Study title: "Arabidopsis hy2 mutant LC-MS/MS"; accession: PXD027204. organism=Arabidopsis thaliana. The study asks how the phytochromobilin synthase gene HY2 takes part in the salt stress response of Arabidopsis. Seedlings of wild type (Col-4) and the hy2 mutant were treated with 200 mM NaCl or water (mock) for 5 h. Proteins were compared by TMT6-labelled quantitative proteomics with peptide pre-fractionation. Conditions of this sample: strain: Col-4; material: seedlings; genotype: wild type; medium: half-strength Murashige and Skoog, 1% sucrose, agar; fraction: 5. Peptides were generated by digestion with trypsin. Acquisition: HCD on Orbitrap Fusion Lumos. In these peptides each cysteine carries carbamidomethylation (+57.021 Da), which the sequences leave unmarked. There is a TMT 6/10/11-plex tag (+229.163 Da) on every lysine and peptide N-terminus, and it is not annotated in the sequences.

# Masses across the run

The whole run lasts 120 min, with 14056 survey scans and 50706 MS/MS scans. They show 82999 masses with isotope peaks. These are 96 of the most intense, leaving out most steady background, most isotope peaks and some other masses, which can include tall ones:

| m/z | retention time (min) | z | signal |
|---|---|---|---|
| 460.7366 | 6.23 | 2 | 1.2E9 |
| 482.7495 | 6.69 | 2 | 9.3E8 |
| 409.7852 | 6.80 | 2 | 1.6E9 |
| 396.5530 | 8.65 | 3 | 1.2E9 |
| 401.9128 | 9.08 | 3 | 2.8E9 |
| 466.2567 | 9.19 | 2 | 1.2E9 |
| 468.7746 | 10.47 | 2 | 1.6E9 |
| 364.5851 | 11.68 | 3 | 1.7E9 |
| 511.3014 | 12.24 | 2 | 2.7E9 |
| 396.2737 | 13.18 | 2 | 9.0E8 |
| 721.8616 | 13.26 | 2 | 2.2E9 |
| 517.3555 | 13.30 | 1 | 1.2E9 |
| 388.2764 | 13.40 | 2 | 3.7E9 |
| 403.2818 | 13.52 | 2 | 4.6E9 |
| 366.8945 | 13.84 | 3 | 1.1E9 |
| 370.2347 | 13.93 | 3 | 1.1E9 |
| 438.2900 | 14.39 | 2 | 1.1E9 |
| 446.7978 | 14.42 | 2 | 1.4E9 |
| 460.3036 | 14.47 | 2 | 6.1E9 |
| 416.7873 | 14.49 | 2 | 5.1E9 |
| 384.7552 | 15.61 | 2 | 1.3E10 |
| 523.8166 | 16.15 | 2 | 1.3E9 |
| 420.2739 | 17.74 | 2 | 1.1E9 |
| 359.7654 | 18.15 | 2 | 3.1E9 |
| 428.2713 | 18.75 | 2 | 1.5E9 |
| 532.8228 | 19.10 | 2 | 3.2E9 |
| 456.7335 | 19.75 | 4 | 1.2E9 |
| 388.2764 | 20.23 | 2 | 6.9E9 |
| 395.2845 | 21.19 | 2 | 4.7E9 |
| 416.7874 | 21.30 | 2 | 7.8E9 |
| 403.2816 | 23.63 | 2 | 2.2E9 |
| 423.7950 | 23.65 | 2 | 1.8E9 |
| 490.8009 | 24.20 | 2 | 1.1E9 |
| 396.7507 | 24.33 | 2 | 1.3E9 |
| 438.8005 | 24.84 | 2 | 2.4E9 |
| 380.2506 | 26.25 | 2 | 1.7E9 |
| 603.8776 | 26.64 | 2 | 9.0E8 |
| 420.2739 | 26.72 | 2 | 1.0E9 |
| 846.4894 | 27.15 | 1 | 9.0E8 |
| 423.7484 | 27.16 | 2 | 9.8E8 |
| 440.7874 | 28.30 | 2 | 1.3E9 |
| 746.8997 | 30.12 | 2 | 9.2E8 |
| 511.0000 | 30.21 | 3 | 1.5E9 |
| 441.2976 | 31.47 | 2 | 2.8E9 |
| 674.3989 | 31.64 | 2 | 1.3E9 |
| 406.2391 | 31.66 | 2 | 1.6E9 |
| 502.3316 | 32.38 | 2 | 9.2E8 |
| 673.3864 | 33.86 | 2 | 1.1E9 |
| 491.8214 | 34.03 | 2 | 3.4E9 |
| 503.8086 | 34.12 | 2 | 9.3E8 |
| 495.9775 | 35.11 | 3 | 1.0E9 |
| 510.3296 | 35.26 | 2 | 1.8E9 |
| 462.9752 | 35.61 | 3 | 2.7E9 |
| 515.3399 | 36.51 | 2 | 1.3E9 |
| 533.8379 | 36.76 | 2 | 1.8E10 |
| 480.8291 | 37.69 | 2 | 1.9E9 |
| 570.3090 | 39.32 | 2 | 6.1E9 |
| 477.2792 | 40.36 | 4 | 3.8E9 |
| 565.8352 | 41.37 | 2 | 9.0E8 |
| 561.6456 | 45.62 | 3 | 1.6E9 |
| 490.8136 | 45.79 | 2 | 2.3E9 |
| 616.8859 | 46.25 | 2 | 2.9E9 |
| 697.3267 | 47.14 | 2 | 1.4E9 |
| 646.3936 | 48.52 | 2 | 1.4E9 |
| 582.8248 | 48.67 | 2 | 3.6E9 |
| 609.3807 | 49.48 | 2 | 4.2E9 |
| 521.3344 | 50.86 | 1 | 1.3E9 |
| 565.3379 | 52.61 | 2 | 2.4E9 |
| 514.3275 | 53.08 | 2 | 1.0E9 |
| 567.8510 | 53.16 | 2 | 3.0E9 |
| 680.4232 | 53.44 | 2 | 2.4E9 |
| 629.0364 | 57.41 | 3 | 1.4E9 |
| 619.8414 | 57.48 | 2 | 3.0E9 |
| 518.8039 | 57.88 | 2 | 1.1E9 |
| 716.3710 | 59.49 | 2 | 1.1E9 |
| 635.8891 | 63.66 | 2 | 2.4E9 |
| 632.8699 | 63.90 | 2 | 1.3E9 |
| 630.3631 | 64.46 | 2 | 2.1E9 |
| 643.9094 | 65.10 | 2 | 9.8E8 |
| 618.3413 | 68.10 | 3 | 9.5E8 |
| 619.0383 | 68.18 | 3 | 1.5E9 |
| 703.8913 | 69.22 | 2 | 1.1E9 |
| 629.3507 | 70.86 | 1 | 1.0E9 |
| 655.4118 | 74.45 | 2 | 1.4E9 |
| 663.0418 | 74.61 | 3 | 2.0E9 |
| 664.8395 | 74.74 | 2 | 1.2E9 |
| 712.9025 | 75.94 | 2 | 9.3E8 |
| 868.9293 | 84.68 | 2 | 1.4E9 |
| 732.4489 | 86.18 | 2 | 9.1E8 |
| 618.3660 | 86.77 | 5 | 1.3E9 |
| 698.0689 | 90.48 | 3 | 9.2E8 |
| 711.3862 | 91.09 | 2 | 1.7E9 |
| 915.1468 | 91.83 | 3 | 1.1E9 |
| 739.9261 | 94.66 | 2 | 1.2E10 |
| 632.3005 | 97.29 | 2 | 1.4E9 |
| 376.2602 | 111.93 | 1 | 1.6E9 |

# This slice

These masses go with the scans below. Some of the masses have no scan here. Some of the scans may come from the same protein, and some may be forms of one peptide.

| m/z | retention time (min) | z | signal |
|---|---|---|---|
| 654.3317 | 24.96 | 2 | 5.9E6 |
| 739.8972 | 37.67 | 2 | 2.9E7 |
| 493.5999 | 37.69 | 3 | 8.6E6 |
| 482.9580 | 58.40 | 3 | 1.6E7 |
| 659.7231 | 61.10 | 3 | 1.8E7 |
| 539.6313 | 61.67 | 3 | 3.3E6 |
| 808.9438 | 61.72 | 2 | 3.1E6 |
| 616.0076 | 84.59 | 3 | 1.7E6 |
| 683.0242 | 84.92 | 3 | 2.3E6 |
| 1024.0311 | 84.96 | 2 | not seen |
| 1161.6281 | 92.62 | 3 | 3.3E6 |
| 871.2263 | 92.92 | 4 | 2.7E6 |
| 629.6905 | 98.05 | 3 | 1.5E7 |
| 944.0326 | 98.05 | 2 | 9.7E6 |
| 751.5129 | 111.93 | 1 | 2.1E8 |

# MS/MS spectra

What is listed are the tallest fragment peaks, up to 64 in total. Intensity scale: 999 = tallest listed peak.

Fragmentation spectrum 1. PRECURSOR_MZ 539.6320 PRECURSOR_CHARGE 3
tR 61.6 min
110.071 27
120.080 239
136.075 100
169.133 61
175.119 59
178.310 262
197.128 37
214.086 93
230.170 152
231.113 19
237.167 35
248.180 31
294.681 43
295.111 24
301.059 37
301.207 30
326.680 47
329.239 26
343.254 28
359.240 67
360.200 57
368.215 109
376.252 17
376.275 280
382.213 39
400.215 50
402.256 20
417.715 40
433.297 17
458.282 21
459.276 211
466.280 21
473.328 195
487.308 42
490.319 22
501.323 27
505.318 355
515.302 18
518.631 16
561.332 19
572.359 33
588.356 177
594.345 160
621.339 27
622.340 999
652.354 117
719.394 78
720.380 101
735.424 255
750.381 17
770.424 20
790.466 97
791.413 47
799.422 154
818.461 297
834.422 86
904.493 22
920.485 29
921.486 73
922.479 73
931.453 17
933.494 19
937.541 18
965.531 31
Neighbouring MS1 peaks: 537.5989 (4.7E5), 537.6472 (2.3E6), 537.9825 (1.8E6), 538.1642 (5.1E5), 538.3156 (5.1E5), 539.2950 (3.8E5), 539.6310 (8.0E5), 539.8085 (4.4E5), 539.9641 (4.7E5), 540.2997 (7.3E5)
Assigned peaks: y_1 +K (376.275); y_2 +E (505.318); y_3 +M(ox) (652.354); y_3++ (326.680); y_4 +F (799.422); y_4++ (400.215); b_1 +A (301.207); b_2 +T (402.256); b_3 +G (459.276); b_4 +Y (622.340); b_5 +P (719.394); b_6 +V (818.461); b_7 +F (965.531); y_2-H2O (487.308); y_3-CH4SO (588.356); y_3-CH4SO++ (294.681); y_4-CH4SO (735.424); y_4-CH4SO++ (368.215); a_4 (594.345); a_6 (790.466); a_7 (937.541); int. PV-CO (169.133); int. PV (197.128); int. FM(ox) (295.111); immonium F (120.080); immonium Y (136.075); whole tag (230.170)
Ranking:
#1 ATGYPVFM(ox)EK, high
From: Protein DJ-1 homolog A (DJ1A, Q9FPF0)

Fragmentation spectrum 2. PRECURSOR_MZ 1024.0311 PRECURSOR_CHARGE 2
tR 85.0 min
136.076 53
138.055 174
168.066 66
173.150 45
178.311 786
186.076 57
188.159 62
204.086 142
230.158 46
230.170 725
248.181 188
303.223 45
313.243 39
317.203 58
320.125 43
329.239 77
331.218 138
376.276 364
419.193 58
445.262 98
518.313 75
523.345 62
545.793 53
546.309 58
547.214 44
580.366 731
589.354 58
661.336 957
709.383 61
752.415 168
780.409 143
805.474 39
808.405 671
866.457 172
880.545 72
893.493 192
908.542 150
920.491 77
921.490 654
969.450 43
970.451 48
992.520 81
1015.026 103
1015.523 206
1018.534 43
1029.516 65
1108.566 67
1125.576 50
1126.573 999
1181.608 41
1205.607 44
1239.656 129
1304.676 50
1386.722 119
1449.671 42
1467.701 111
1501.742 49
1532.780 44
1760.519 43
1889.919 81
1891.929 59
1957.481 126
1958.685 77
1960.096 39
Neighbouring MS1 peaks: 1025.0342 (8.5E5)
Assigned peaks: y_1 +K (376.276); y_2 +F (523.345); y_3 +G (580.366); y_5 +GD (752.415); y_6 +N (866.457); y_7 +Y (1029.516); y_8 +P (1126.573); y_9 +L (1239.656); y_10 +F (1386.722); y_11 +D (1501.742); b_1 +T (331.218); b_2 +N (445.262); b_3 +T (546.309); b_4 +D (661.336); b_5 +F (808.405); b_6 +L (921.490); b_7 +P (1018.534); b_8 +Y (1181.608); b_11 +NGD (1467.701); y_8-H2O (1108.566); a_1 (303.223); a_3 (518.313); a_5 (780.409); a_6 (893.493); precursor-H2O++ (1015.026); precursor-NH3++ (1015.523); int. DGF (320.125); int. PYNGD (547.214); immonium Y (136.076); whole tag (230.170)
Ranking:
#1 TNTDFLPYNGDGFK, high
From: Oxygen-evolving enhancer protein 2-1, chloroplastic (PSBP1, Q42029)

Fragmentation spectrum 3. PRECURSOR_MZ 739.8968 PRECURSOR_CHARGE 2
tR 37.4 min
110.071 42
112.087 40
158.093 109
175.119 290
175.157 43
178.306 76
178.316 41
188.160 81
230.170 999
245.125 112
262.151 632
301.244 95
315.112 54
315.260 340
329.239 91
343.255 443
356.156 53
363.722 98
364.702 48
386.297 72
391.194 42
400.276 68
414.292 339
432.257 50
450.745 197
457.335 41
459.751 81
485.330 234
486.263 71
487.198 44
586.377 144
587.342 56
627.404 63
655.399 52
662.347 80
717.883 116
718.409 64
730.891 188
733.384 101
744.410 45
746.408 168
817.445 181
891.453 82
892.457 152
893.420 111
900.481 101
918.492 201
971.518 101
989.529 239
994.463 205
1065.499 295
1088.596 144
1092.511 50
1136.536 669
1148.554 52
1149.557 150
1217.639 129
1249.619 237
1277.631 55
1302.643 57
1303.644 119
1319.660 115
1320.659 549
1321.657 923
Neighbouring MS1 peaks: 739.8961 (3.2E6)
Assigned peaks: y_1 +R (175.119); y_2 +S (262.151); y_3 +E (391.194); y_6 +TAV (662.347); y_7 +A (733.384); y_8 +C (893.420); y_9 +T (994.463); y_10 +A (1065.499); y_11 +A (1136.536); b_1 +L (343.255); b_2 +A (414.292); b_3 +A (485.330); b_4 +T (586.377); b_5 +C (746.408); b_6 +A (817.445); b_7 +T (918.492); b_8 +A (989.529); b_9 +V (1088.596); b_10 +E (1217.639); y_1-NH3 (158.093); y_2-NH3 (245.125); b_7-H2O (900.481); b_8-H2O (971.518); a_1 (315.260); a_2 (386.297); a_3 (457.335); a_5 (718.409); precursor-H2O++ (730.891); immonium R-NH3 (112.087); whole tag (230.170)
Ranking:
#1 LAATCATAVESR, high
From: Protein DJ-1 homolog A (DJ1A, Q9FPF0)

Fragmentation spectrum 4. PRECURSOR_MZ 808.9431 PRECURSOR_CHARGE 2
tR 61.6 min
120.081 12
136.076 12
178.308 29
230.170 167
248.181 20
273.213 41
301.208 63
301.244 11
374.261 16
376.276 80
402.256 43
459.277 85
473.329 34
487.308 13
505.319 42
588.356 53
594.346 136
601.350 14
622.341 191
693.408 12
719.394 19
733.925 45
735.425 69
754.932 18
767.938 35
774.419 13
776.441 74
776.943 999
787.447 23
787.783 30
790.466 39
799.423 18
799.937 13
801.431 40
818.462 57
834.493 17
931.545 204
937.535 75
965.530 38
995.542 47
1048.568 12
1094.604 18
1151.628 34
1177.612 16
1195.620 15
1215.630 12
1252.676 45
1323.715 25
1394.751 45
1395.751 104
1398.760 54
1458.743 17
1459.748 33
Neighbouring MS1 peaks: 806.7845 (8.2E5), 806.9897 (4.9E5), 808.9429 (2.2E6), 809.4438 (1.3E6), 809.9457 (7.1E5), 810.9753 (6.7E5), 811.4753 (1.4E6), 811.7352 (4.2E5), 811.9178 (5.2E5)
Same neutral mass as scan 1, at another charge and at about the same time. Recurring here: that scan's b_3, b_4, b_5, b_6, b_7, y_1, y_2 and y_4.
Assigned peaks: y_1 +K (376.276); y_2 +E (505.319); y_4 +FM(ox) (799.423); y_6 +PV (995.542); y_8 +GY (1215.630); b_1 +A (301.208); b_2 +T (402.256); b_3 +G (459.277); b_4 +Y (622.341); b_5 +P (719.394); b_6 +V (818.462); b_7 +F (965.530); y_2-H2O (487.308); y_3-CH4SO (588.356); y_4-CH4SO (735.425); y_5-CH4SO (834.493); y_6-CH4SO (931.545); y_7-CH4SO (1094.604); y_8-CH4SO (1151.628); y_9-CH4SO (1252.676); b_8-CH4SO (1048.568); b_9-CH4SO (1177.612); a_1 (273.213); a_2 (374.261); a_4 (594.346); a_6 (790.466); a_7 (937.535); precursor-CH4SO++ (776.943); precursor-H2O++ (799.937); immonium F (120.081); immonium Y (136.076); whole tag (230.170)
Ranking:
#1 ATGYPVFM(ox)EK, high
From: Protein DJ-1 homolog A (DJ1A, Q9FPF0)

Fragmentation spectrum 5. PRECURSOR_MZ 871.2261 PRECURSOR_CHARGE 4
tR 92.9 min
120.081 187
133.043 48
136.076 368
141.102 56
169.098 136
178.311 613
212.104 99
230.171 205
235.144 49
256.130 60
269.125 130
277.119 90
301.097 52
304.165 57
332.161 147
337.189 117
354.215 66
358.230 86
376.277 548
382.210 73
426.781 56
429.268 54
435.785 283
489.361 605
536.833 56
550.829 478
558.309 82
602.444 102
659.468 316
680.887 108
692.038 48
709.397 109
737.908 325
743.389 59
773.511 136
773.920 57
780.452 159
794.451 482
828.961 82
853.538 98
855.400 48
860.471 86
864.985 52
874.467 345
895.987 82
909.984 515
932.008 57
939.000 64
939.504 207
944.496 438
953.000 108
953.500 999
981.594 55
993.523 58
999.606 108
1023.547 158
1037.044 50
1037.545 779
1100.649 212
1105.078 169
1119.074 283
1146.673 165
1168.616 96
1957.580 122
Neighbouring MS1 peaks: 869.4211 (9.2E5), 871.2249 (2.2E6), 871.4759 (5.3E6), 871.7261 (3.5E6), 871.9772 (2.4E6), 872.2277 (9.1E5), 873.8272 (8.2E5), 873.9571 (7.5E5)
Assigned peaks: y_1 +K (376.277); y_2 +L (489.361); y_3 +L (602.444); y_4 +G (659.468); y_5 +N (773.511); y_6++ +P (435.785); y_7 +E (999.606); y_8 +F (1146.673); b_1 +Q (358.230); b_2 +A (429.268); b_3 +E (558.309); b_5 +AN (743.389); b_6 +K (1100.649); b_6++ (550.829); b_8++ +PY (680.887); b_9++ +G (709.397); b_10++ +G (737.908); b_11++ +I (794.451); b_12++ +C (874.467); b_13++ +A (909.984); b_14++ +S (953.500); b_16++ +PA (1037.545); b_17++ +Y (1119.074); b_18++ +V (1168.616); y_6-NH3 (853.538); y_7-H2O (981.594); y_15-H2O++ (939.000); b_14-H2O++ (944.496); b_15-NH3++ (993.523); int. PA-CO (141.102); int. PA (169.098); int. PN (212.104); int. ASP (256.130); int. PNG (269.125); int. FE (277.119); int. PAY (332.161); int. PNGL (382.210); immonium F (120.081); immonium C(cam) (133.043); immonium Y (136.076); whole tag (230.171)
Ranking:
#1 QAEANKPYGGICASPAYVFEPNGLLK, high
From: Protein DJ-1 homolog A (DJ1A, Q9FPF0)

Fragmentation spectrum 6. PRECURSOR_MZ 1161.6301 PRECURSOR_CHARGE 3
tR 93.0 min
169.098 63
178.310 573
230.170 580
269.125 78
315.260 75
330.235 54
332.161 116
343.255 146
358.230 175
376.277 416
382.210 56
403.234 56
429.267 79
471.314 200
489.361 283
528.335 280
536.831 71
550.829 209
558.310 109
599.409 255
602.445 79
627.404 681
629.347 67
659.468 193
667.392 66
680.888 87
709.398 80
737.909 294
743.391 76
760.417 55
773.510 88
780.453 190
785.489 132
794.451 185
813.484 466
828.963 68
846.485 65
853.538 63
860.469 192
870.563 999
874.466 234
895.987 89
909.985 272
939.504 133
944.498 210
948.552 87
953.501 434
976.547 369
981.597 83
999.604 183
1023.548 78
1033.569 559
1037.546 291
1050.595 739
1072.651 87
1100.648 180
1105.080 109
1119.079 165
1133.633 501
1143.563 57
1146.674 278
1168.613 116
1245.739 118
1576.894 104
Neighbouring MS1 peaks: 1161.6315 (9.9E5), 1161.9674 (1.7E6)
Assigned peaks: y_1 +K (376.277); y_2 +L (489.361); y_3 +L (602.445); y_4 +G (659.468); y_4++ (330.235); y_5 +N (773.510); y_6 +P (870.563); y_7 +E (999.604); y_8 +F (1146.674); y_9 +V (1245.739); y_12 +PAY (1576.894); b_1 +Q (358.230); b_2 +A (429.267); b_3 +E (558.310); b_4 +A (629.347); b_5 +N (743.391); b_6 +K (1100.648); b_6++ (550.829); b_8++ +PY (680.888); b_9++ +G (709.398); b_10++ +G (737.909); b_11++ +I (794.451); b_12++ +C (874.466); b_13++ +A (909.985); b_14++ +S (953.501); b_16++ +PA (1037.546); b_17++ +Y (1119.079); b_18++ +V (1168.613); y_6-NH3 (853.538); y_7-H2O (981.597); b_14-H2O++ (944.498); a_6 (1072.651); int. PA (169.098); int. PNG (269.125); int. PAY (332.161); int. PNGL (382.210); whole tag (230.170)
Ranking:
#1 QAEANKPYGGICASPAYVFEPNGLLK via the M+1 peak, high
From: Protein DJ-1 homolog A (DJ1A, Q9FPF0)

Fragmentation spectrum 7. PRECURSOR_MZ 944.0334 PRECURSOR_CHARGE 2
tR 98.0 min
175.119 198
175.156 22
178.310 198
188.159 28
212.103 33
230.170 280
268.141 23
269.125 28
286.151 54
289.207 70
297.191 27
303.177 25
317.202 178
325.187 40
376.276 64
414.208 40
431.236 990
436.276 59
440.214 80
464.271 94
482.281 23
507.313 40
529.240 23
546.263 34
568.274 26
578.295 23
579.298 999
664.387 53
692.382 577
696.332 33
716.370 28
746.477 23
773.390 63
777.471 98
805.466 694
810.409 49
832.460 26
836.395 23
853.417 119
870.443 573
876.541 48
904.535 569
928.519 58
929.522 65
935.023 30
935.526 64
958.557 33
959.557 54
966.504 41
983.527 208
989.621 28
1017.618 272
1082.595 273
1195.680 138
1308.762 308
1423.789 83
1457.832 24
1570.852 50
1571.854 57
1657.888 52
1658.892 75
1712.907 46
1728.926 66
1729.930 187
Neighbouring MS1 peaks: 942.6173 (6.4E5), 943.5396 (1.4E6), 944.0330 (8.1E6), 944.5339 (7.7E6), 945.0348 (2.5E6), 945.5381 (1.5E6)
Assigned peaks: y_1 +R (175.119); y_2 +Q (303.177); y_4 +GA (431.236); y_5 +N(deam) (546.263); y_7 +GL (716.370); y_8 +G (773.390); y_9 +P (870.443); y_10 +L (983.527); y_11 +V (1082.595); y_12 +I (1195.680); y_13 +L (1308.762); y_14 +D (1423.789); y_15 +F (1570.852); b_1 +S (317.202); b_2 +F (464.271); b_3 +D (579.298); b_4 +L (692.382); b_5 +I (805.466); b_6 +V (904.535); b_7 +L (1017.618); y_2-NH3 (286.151); y_4-NH3 (414.208); y_5-NH3 (529.240); y_9-NH3 (853.417); y_10-NH3 (966.504); a_1 (289.207); a_2 (436.276); a_4 (664.387); a_5 (777.471); a_6 (876.541); a_7 (989.621); precursor-H2O++ (935.023); precursor-NH3++ (935.526); int. PGG (212.103); int. LPGG (325.187); int. PGGLN(deam) (440.214); whole tag (230.170); y_15 13C (1571.854)
Ranking:
#1 SFDLIVLPGGLN(deam)GAQR, high
From: Protein DJ-1 homolog A (DJ1A, Q9FPF0)

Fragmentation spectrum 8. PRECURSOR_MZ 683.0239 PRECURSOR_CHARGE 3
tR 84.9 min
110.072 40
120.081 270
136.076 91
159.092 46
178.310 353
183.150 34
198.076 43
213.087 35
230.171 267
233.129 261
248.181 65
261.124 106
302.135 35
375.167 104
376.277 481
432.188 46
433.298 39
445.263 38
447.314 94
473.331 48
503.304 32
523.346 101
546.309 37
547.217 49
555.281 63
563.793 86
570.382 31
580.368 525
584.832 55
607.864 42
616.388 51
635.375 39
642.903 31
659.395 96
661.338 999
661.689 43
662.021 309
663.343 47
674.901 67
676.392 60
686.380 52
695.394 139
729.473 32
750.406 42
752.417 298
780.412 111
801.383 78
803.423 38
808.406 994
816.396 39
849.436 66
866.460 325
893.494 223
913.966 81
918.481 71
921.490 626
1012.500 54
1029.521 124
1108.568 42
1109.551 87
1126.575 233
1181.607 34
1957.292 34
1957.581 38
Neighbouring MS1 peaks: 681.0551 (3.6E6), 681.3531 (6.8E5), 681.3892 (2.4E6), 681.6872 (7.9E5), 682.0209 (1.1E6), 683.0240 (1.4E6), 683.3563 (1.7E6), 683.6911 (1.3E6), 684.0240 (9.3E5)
The same neutral mass as scan 2, at another charge and at about the same time. Recurring here: that scan's b_8, y_1, y_2, y_3, y_5, y_6, y_7 and y_8.
Assigned peaks: y_1 +K (376.277); y_2 +F (523.346); y_3 +G (580.368); y_4 +D (695.394); y_5 +G (752.417); y_6 +N (866.460); y_7 +Y (1029.521); y_8 +P (1126.575); y_8++ (563.793); b_2 +TN (445.263); b_3 +T (546.309); b_4 +D (661.338); b_5 +F (808.406); b_6 +L (921.490); b_8 +PY (1181.607); y_6-NH3 (849.436); y_7-NH3 (1012.500); y_8-H2O (1108.568); y_8-NH3 (1109.551); y_8-NH3++ (555.281); a_5 (780.412); a_6 (893.494); int. PY-CO (233.129); int. PY (261.124); int. PYN (375.167); int. PYNG (432.188); int. PYNGD (547.217); immonium F (120.081); immonium Y (136.076); whole tag (230.171)
Ranking:
#1 TNTDFLPYNGDGFK, high
From: Oxygen-evolving enhancer protein 2-1, chloroplastic (PSBP1, Q42029)

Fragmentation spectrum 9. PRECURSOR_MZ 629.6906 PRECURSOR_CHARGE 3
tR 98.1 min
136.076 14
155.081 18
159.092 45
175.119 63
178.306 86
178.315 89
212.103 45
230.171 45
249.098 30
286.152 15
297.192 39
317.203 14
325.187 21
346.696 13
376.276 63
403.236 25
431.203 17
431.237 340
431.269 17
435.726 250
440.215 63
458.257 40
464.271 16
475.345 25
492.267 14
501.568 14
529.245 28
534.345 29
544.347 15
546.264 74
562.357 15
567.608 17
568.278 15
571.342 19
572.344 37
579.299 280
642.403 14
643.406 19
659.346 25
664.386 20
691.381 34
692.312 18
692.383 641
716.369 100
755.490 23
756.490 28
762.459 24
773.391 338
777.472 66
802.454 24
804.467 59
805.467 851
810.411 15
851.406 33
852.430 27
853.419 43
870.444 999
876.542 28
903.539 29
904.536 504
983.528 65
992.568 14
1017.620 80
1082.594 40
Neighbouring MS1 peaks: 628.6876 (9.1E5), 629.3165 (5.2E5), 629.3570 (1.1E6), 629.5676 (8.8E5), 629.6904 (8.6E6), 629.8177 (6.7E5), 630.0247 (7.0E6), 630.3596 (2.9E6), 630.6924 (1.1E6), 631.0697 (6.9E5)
Same neutral mass as scan 7, in a different charge state and at about the same time. Recurring here: scan 7's y_1, y_4, y_5, y_7, y_8, y_9, y_10 and y_11.
Assigned peaks: y_1 +R (175.119); y_4 +GAQ (431.237); y_5 +N(deam) (546.264); y_6 +L (659.346); y_7 +G (716.369); y_8 +G (773.391); y_9 +P (870.444); y_9++ (435.726); y_10 +L (983.528); y_10++ (492.267); y_11 +V (1082.594); b_1 +S (317.203); b_2 +F (464.271); b_3 +D (579.299); b_4 +L (692.383); b_5 +I (805.467); b_6 +V (904.536); b_7 +L (1017.620); y_2-NH3 (286.152); y_9-NH3 (853.419); a_4 (664.386); a_5 (777.472); a_6 (876.542); int. PG (155.081); int. PGG (212.103); int. LPGG (325.187); int. PGGLN(deam) (440.215); whole tag (230.171)
Ranking:
#1 SFDLIVLPGGLN(deam)GAQR, high
From: Protein DJ-1 homolog A (DJ1A, Q9FPF0)

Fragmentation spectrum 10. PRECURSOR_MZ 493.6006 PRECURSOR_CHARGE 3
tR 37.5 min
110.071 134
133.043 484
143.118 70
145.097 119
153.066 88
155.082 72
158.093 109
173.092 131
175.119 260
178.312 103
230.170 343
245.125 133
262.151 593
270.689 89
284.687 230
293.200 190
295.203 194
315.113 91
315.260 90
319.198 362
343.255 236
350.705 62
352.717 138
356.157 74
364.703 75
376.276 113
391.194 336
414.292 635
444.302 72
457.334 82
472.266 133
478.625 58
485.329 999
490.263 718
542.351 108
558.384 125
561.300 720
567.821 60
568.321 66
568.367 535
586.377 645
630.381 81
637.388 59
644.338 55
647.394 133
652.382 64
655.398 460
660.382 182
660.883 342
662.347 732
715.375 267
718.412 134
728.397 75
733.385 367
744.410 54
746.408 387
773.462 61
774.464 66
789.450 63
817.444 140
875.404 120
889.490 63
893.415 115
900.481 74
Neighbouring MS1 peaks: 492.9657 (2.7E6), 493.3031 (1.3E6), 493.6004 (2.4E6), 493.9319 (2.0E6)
The same neutral mass as scan 3, at another charge and at about the same time. Shared peaks include that scan's b_5, b_6, y_1, y_2, y_3, y_6, y_7 and y_8.
Assigned peaks: y_1 +R (175.119); y_2 +S (262.151); y_3 +E (391.194); y_4 +V (490.263); y_5 +A (561.300); y_6 +T (662.347); y_7 +A (733.385); y_8 +C (893.415); b_1 +L (343.255); b_2 +A (414.292); b_3 +A (485.329); b_4 +T (586.377); b_5 +C (746.408); b_6 +A (817.444); y_1-NH3 (158.093); y_2-NH3 (245.125); y_6-H2O (644.338); y_7-H2O (715.375); y_8-H2O (875.404); b_4-H2O (568.367); b_5-H2O (728.397); b_7-H2O (900.481); a_1 (315.260); a_3 (457.334); a_4 (558.384); a_5 (718.412); a_6 (789.450); int. AT-CO (145.097); int. AT-H2O (155.082); int. AT (173.092); immonium C(cam) (133.043); whole tag (230.170)
Ranking:
#1 LAATCATAVESR, high
From: Protein DJ-1 homolog A (DJ1A, Q9FPF0)

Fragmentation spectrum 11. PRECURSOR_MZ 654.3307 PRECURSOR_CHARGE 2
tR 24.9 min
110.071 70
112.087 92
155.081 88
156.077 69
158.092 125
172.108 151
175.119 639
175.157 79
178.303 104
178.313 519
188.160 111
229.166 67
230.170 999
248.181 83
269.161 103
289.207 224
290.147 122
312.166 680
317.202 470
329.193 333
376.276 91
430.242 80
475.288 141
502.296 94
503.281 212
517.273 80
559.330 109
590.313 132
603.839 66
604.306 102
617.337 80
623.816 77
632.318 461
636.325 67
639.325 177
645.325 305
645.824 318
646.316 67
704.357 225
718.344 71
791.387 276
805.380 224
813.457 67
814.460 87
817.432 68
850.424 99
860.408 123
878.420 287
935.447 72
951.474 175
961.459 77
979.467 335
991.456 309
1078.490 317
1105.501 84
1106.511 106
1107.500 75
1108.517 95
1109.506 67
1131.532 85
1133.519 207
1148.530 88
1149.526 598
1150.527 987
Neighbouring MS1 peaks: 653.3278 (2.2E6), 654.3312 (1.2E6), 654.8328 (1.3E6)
Assigned peaks: y_1 +R (175.119); y_3 +PG (329.193); y_4 +T (430.242); y_5 +S (517.273); y_6 +S (604.306); y_7 +N (718.344); y_8 +S (805.380); y_9 +W (991.456); b_1 +S (317.202); b_2 +W (503.281); b_3 +S (590.313); b_4 +N (704.357); b_5 +S (791.387); b_6 +S (878.420); b_7 +T (979.467); y_1-NH3 (158.092); y_3-NH3 (312.166); b_6-H2O (860.408); b_7-H2O (961.459); a_1 (289.207); a_2 (475.288); a_6 (850.424); a_7 (951.474); precursor-H2O++ (645.325); int. PG (155.081); immonium R-NH3 (112.087); whole tag (230.170); precursor-H2O++ 13C (645.824)
Ranking:
#1 SWSNSSTPGR, high
From: Single-stranded DNA-binding protein WHY2, mitochondrial (WHY2, Q8VYF7)

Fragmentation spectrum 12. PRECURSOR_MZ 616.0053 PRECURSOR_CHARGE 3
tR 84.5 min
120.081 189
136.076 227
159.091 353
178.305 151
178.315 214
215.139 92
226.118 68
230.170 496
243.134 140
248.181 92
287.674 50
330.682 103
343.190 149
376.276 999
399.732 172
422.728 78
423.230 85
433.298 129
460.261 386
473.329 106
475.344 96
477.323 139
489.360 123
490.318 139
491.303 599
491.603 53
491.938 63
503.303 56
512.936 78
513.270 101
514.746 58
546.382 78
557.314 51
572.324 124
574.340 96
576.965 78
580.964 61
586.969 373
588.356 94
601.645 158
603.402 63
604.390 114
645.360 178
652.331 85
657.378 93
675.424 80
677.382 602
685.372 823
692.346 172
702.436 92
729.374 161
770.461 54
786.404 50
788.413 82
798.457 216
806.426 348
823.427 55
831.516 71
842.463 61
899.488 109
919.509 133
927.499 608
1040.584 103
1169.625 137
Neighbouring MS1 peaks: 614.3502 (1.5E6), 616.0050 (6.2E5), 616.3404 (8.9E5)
Assigned peaks: y_1 +K (376.276); y_2 +D (491.303); y_3 +W (677.382); y_4 +E (806.426); y_5 +L (919.509); b_2 +TE (460.261); b_3 +P (557.314); b_4 +Q (685.372); b_5 +L (798.457); b_6 +E (927.499); b_7 +L (1040.584); b_8 +E (1169.625); y_3-NH3++ (330.682); y_4-H2O (788.413); a_4 (657.378); a_5 (770.461); int. LE-CO (215.139); int. PQ (226.118); int. LE (243.134); immonium W (159.091); whole tag (230.170)
Ranking:
#1 TEPQLELEWDK, high
From: Single-stranded DNA-binding protein WHY2, mitochondrial (WHY2, Q8VYF7)

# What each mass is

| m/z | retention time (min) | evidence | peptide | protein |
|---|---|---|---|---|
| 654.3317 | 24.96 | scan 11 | SWSNSSTPGR | WHY2 |
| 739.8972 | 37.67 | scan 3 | LAATCATAVESR | DJ1A |
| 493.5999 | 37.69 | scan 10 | LAATCATAVESR | DJ1A |
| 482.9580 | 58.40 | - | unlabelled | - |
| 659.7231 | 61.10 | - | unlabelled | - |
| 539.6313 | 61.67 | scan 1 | ATGYPVFM(ox)EK | DJ1A |
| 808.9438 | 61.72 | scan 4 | ATGYPVFM(ox)EK | DJ1A |
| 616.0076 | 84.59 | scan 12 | TEPQLELEWDK | WHY2 |
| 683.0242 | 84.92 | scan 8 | TNTDFLPYNGDGFK | PSBP1 |
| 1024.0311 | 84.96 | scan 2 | TNTDFLPYNGDGFK | PSBP1 |
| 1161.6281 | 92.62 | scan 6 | QAEANKPYGGICASPAYVFEPNGLLK via the M+1 peak | DJ1A |
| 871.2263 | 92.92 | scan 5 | QAEANKPYGGICASPAYVFEPNGLLK | DJ1A |
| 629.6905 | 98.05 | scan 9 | SFDLIVLPGGLN(deam)GAQR | DJ1A |
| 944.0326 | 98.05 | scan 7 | SFDLIVLPGGLN(deam)GAQR | DJ1A |
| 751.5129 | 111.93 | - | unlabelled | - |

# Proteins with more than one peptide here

- Scans 1, 3, 4, 5, 6, 7, 9 and 10: 4 peptides of Protein DJ-1 homolog A (DJ1A, Q9FPF0). These scans cover residues 125-146, 273-288 and 302-327 of its 392 residues.
- Scans 11 and 12: 2 peptides of Single-stranded DNA-binding protein WHY2, mitochondrial (WHY2, Q8VYF7). These scans cover residues 31-40 and 228-238 of its 238 residues.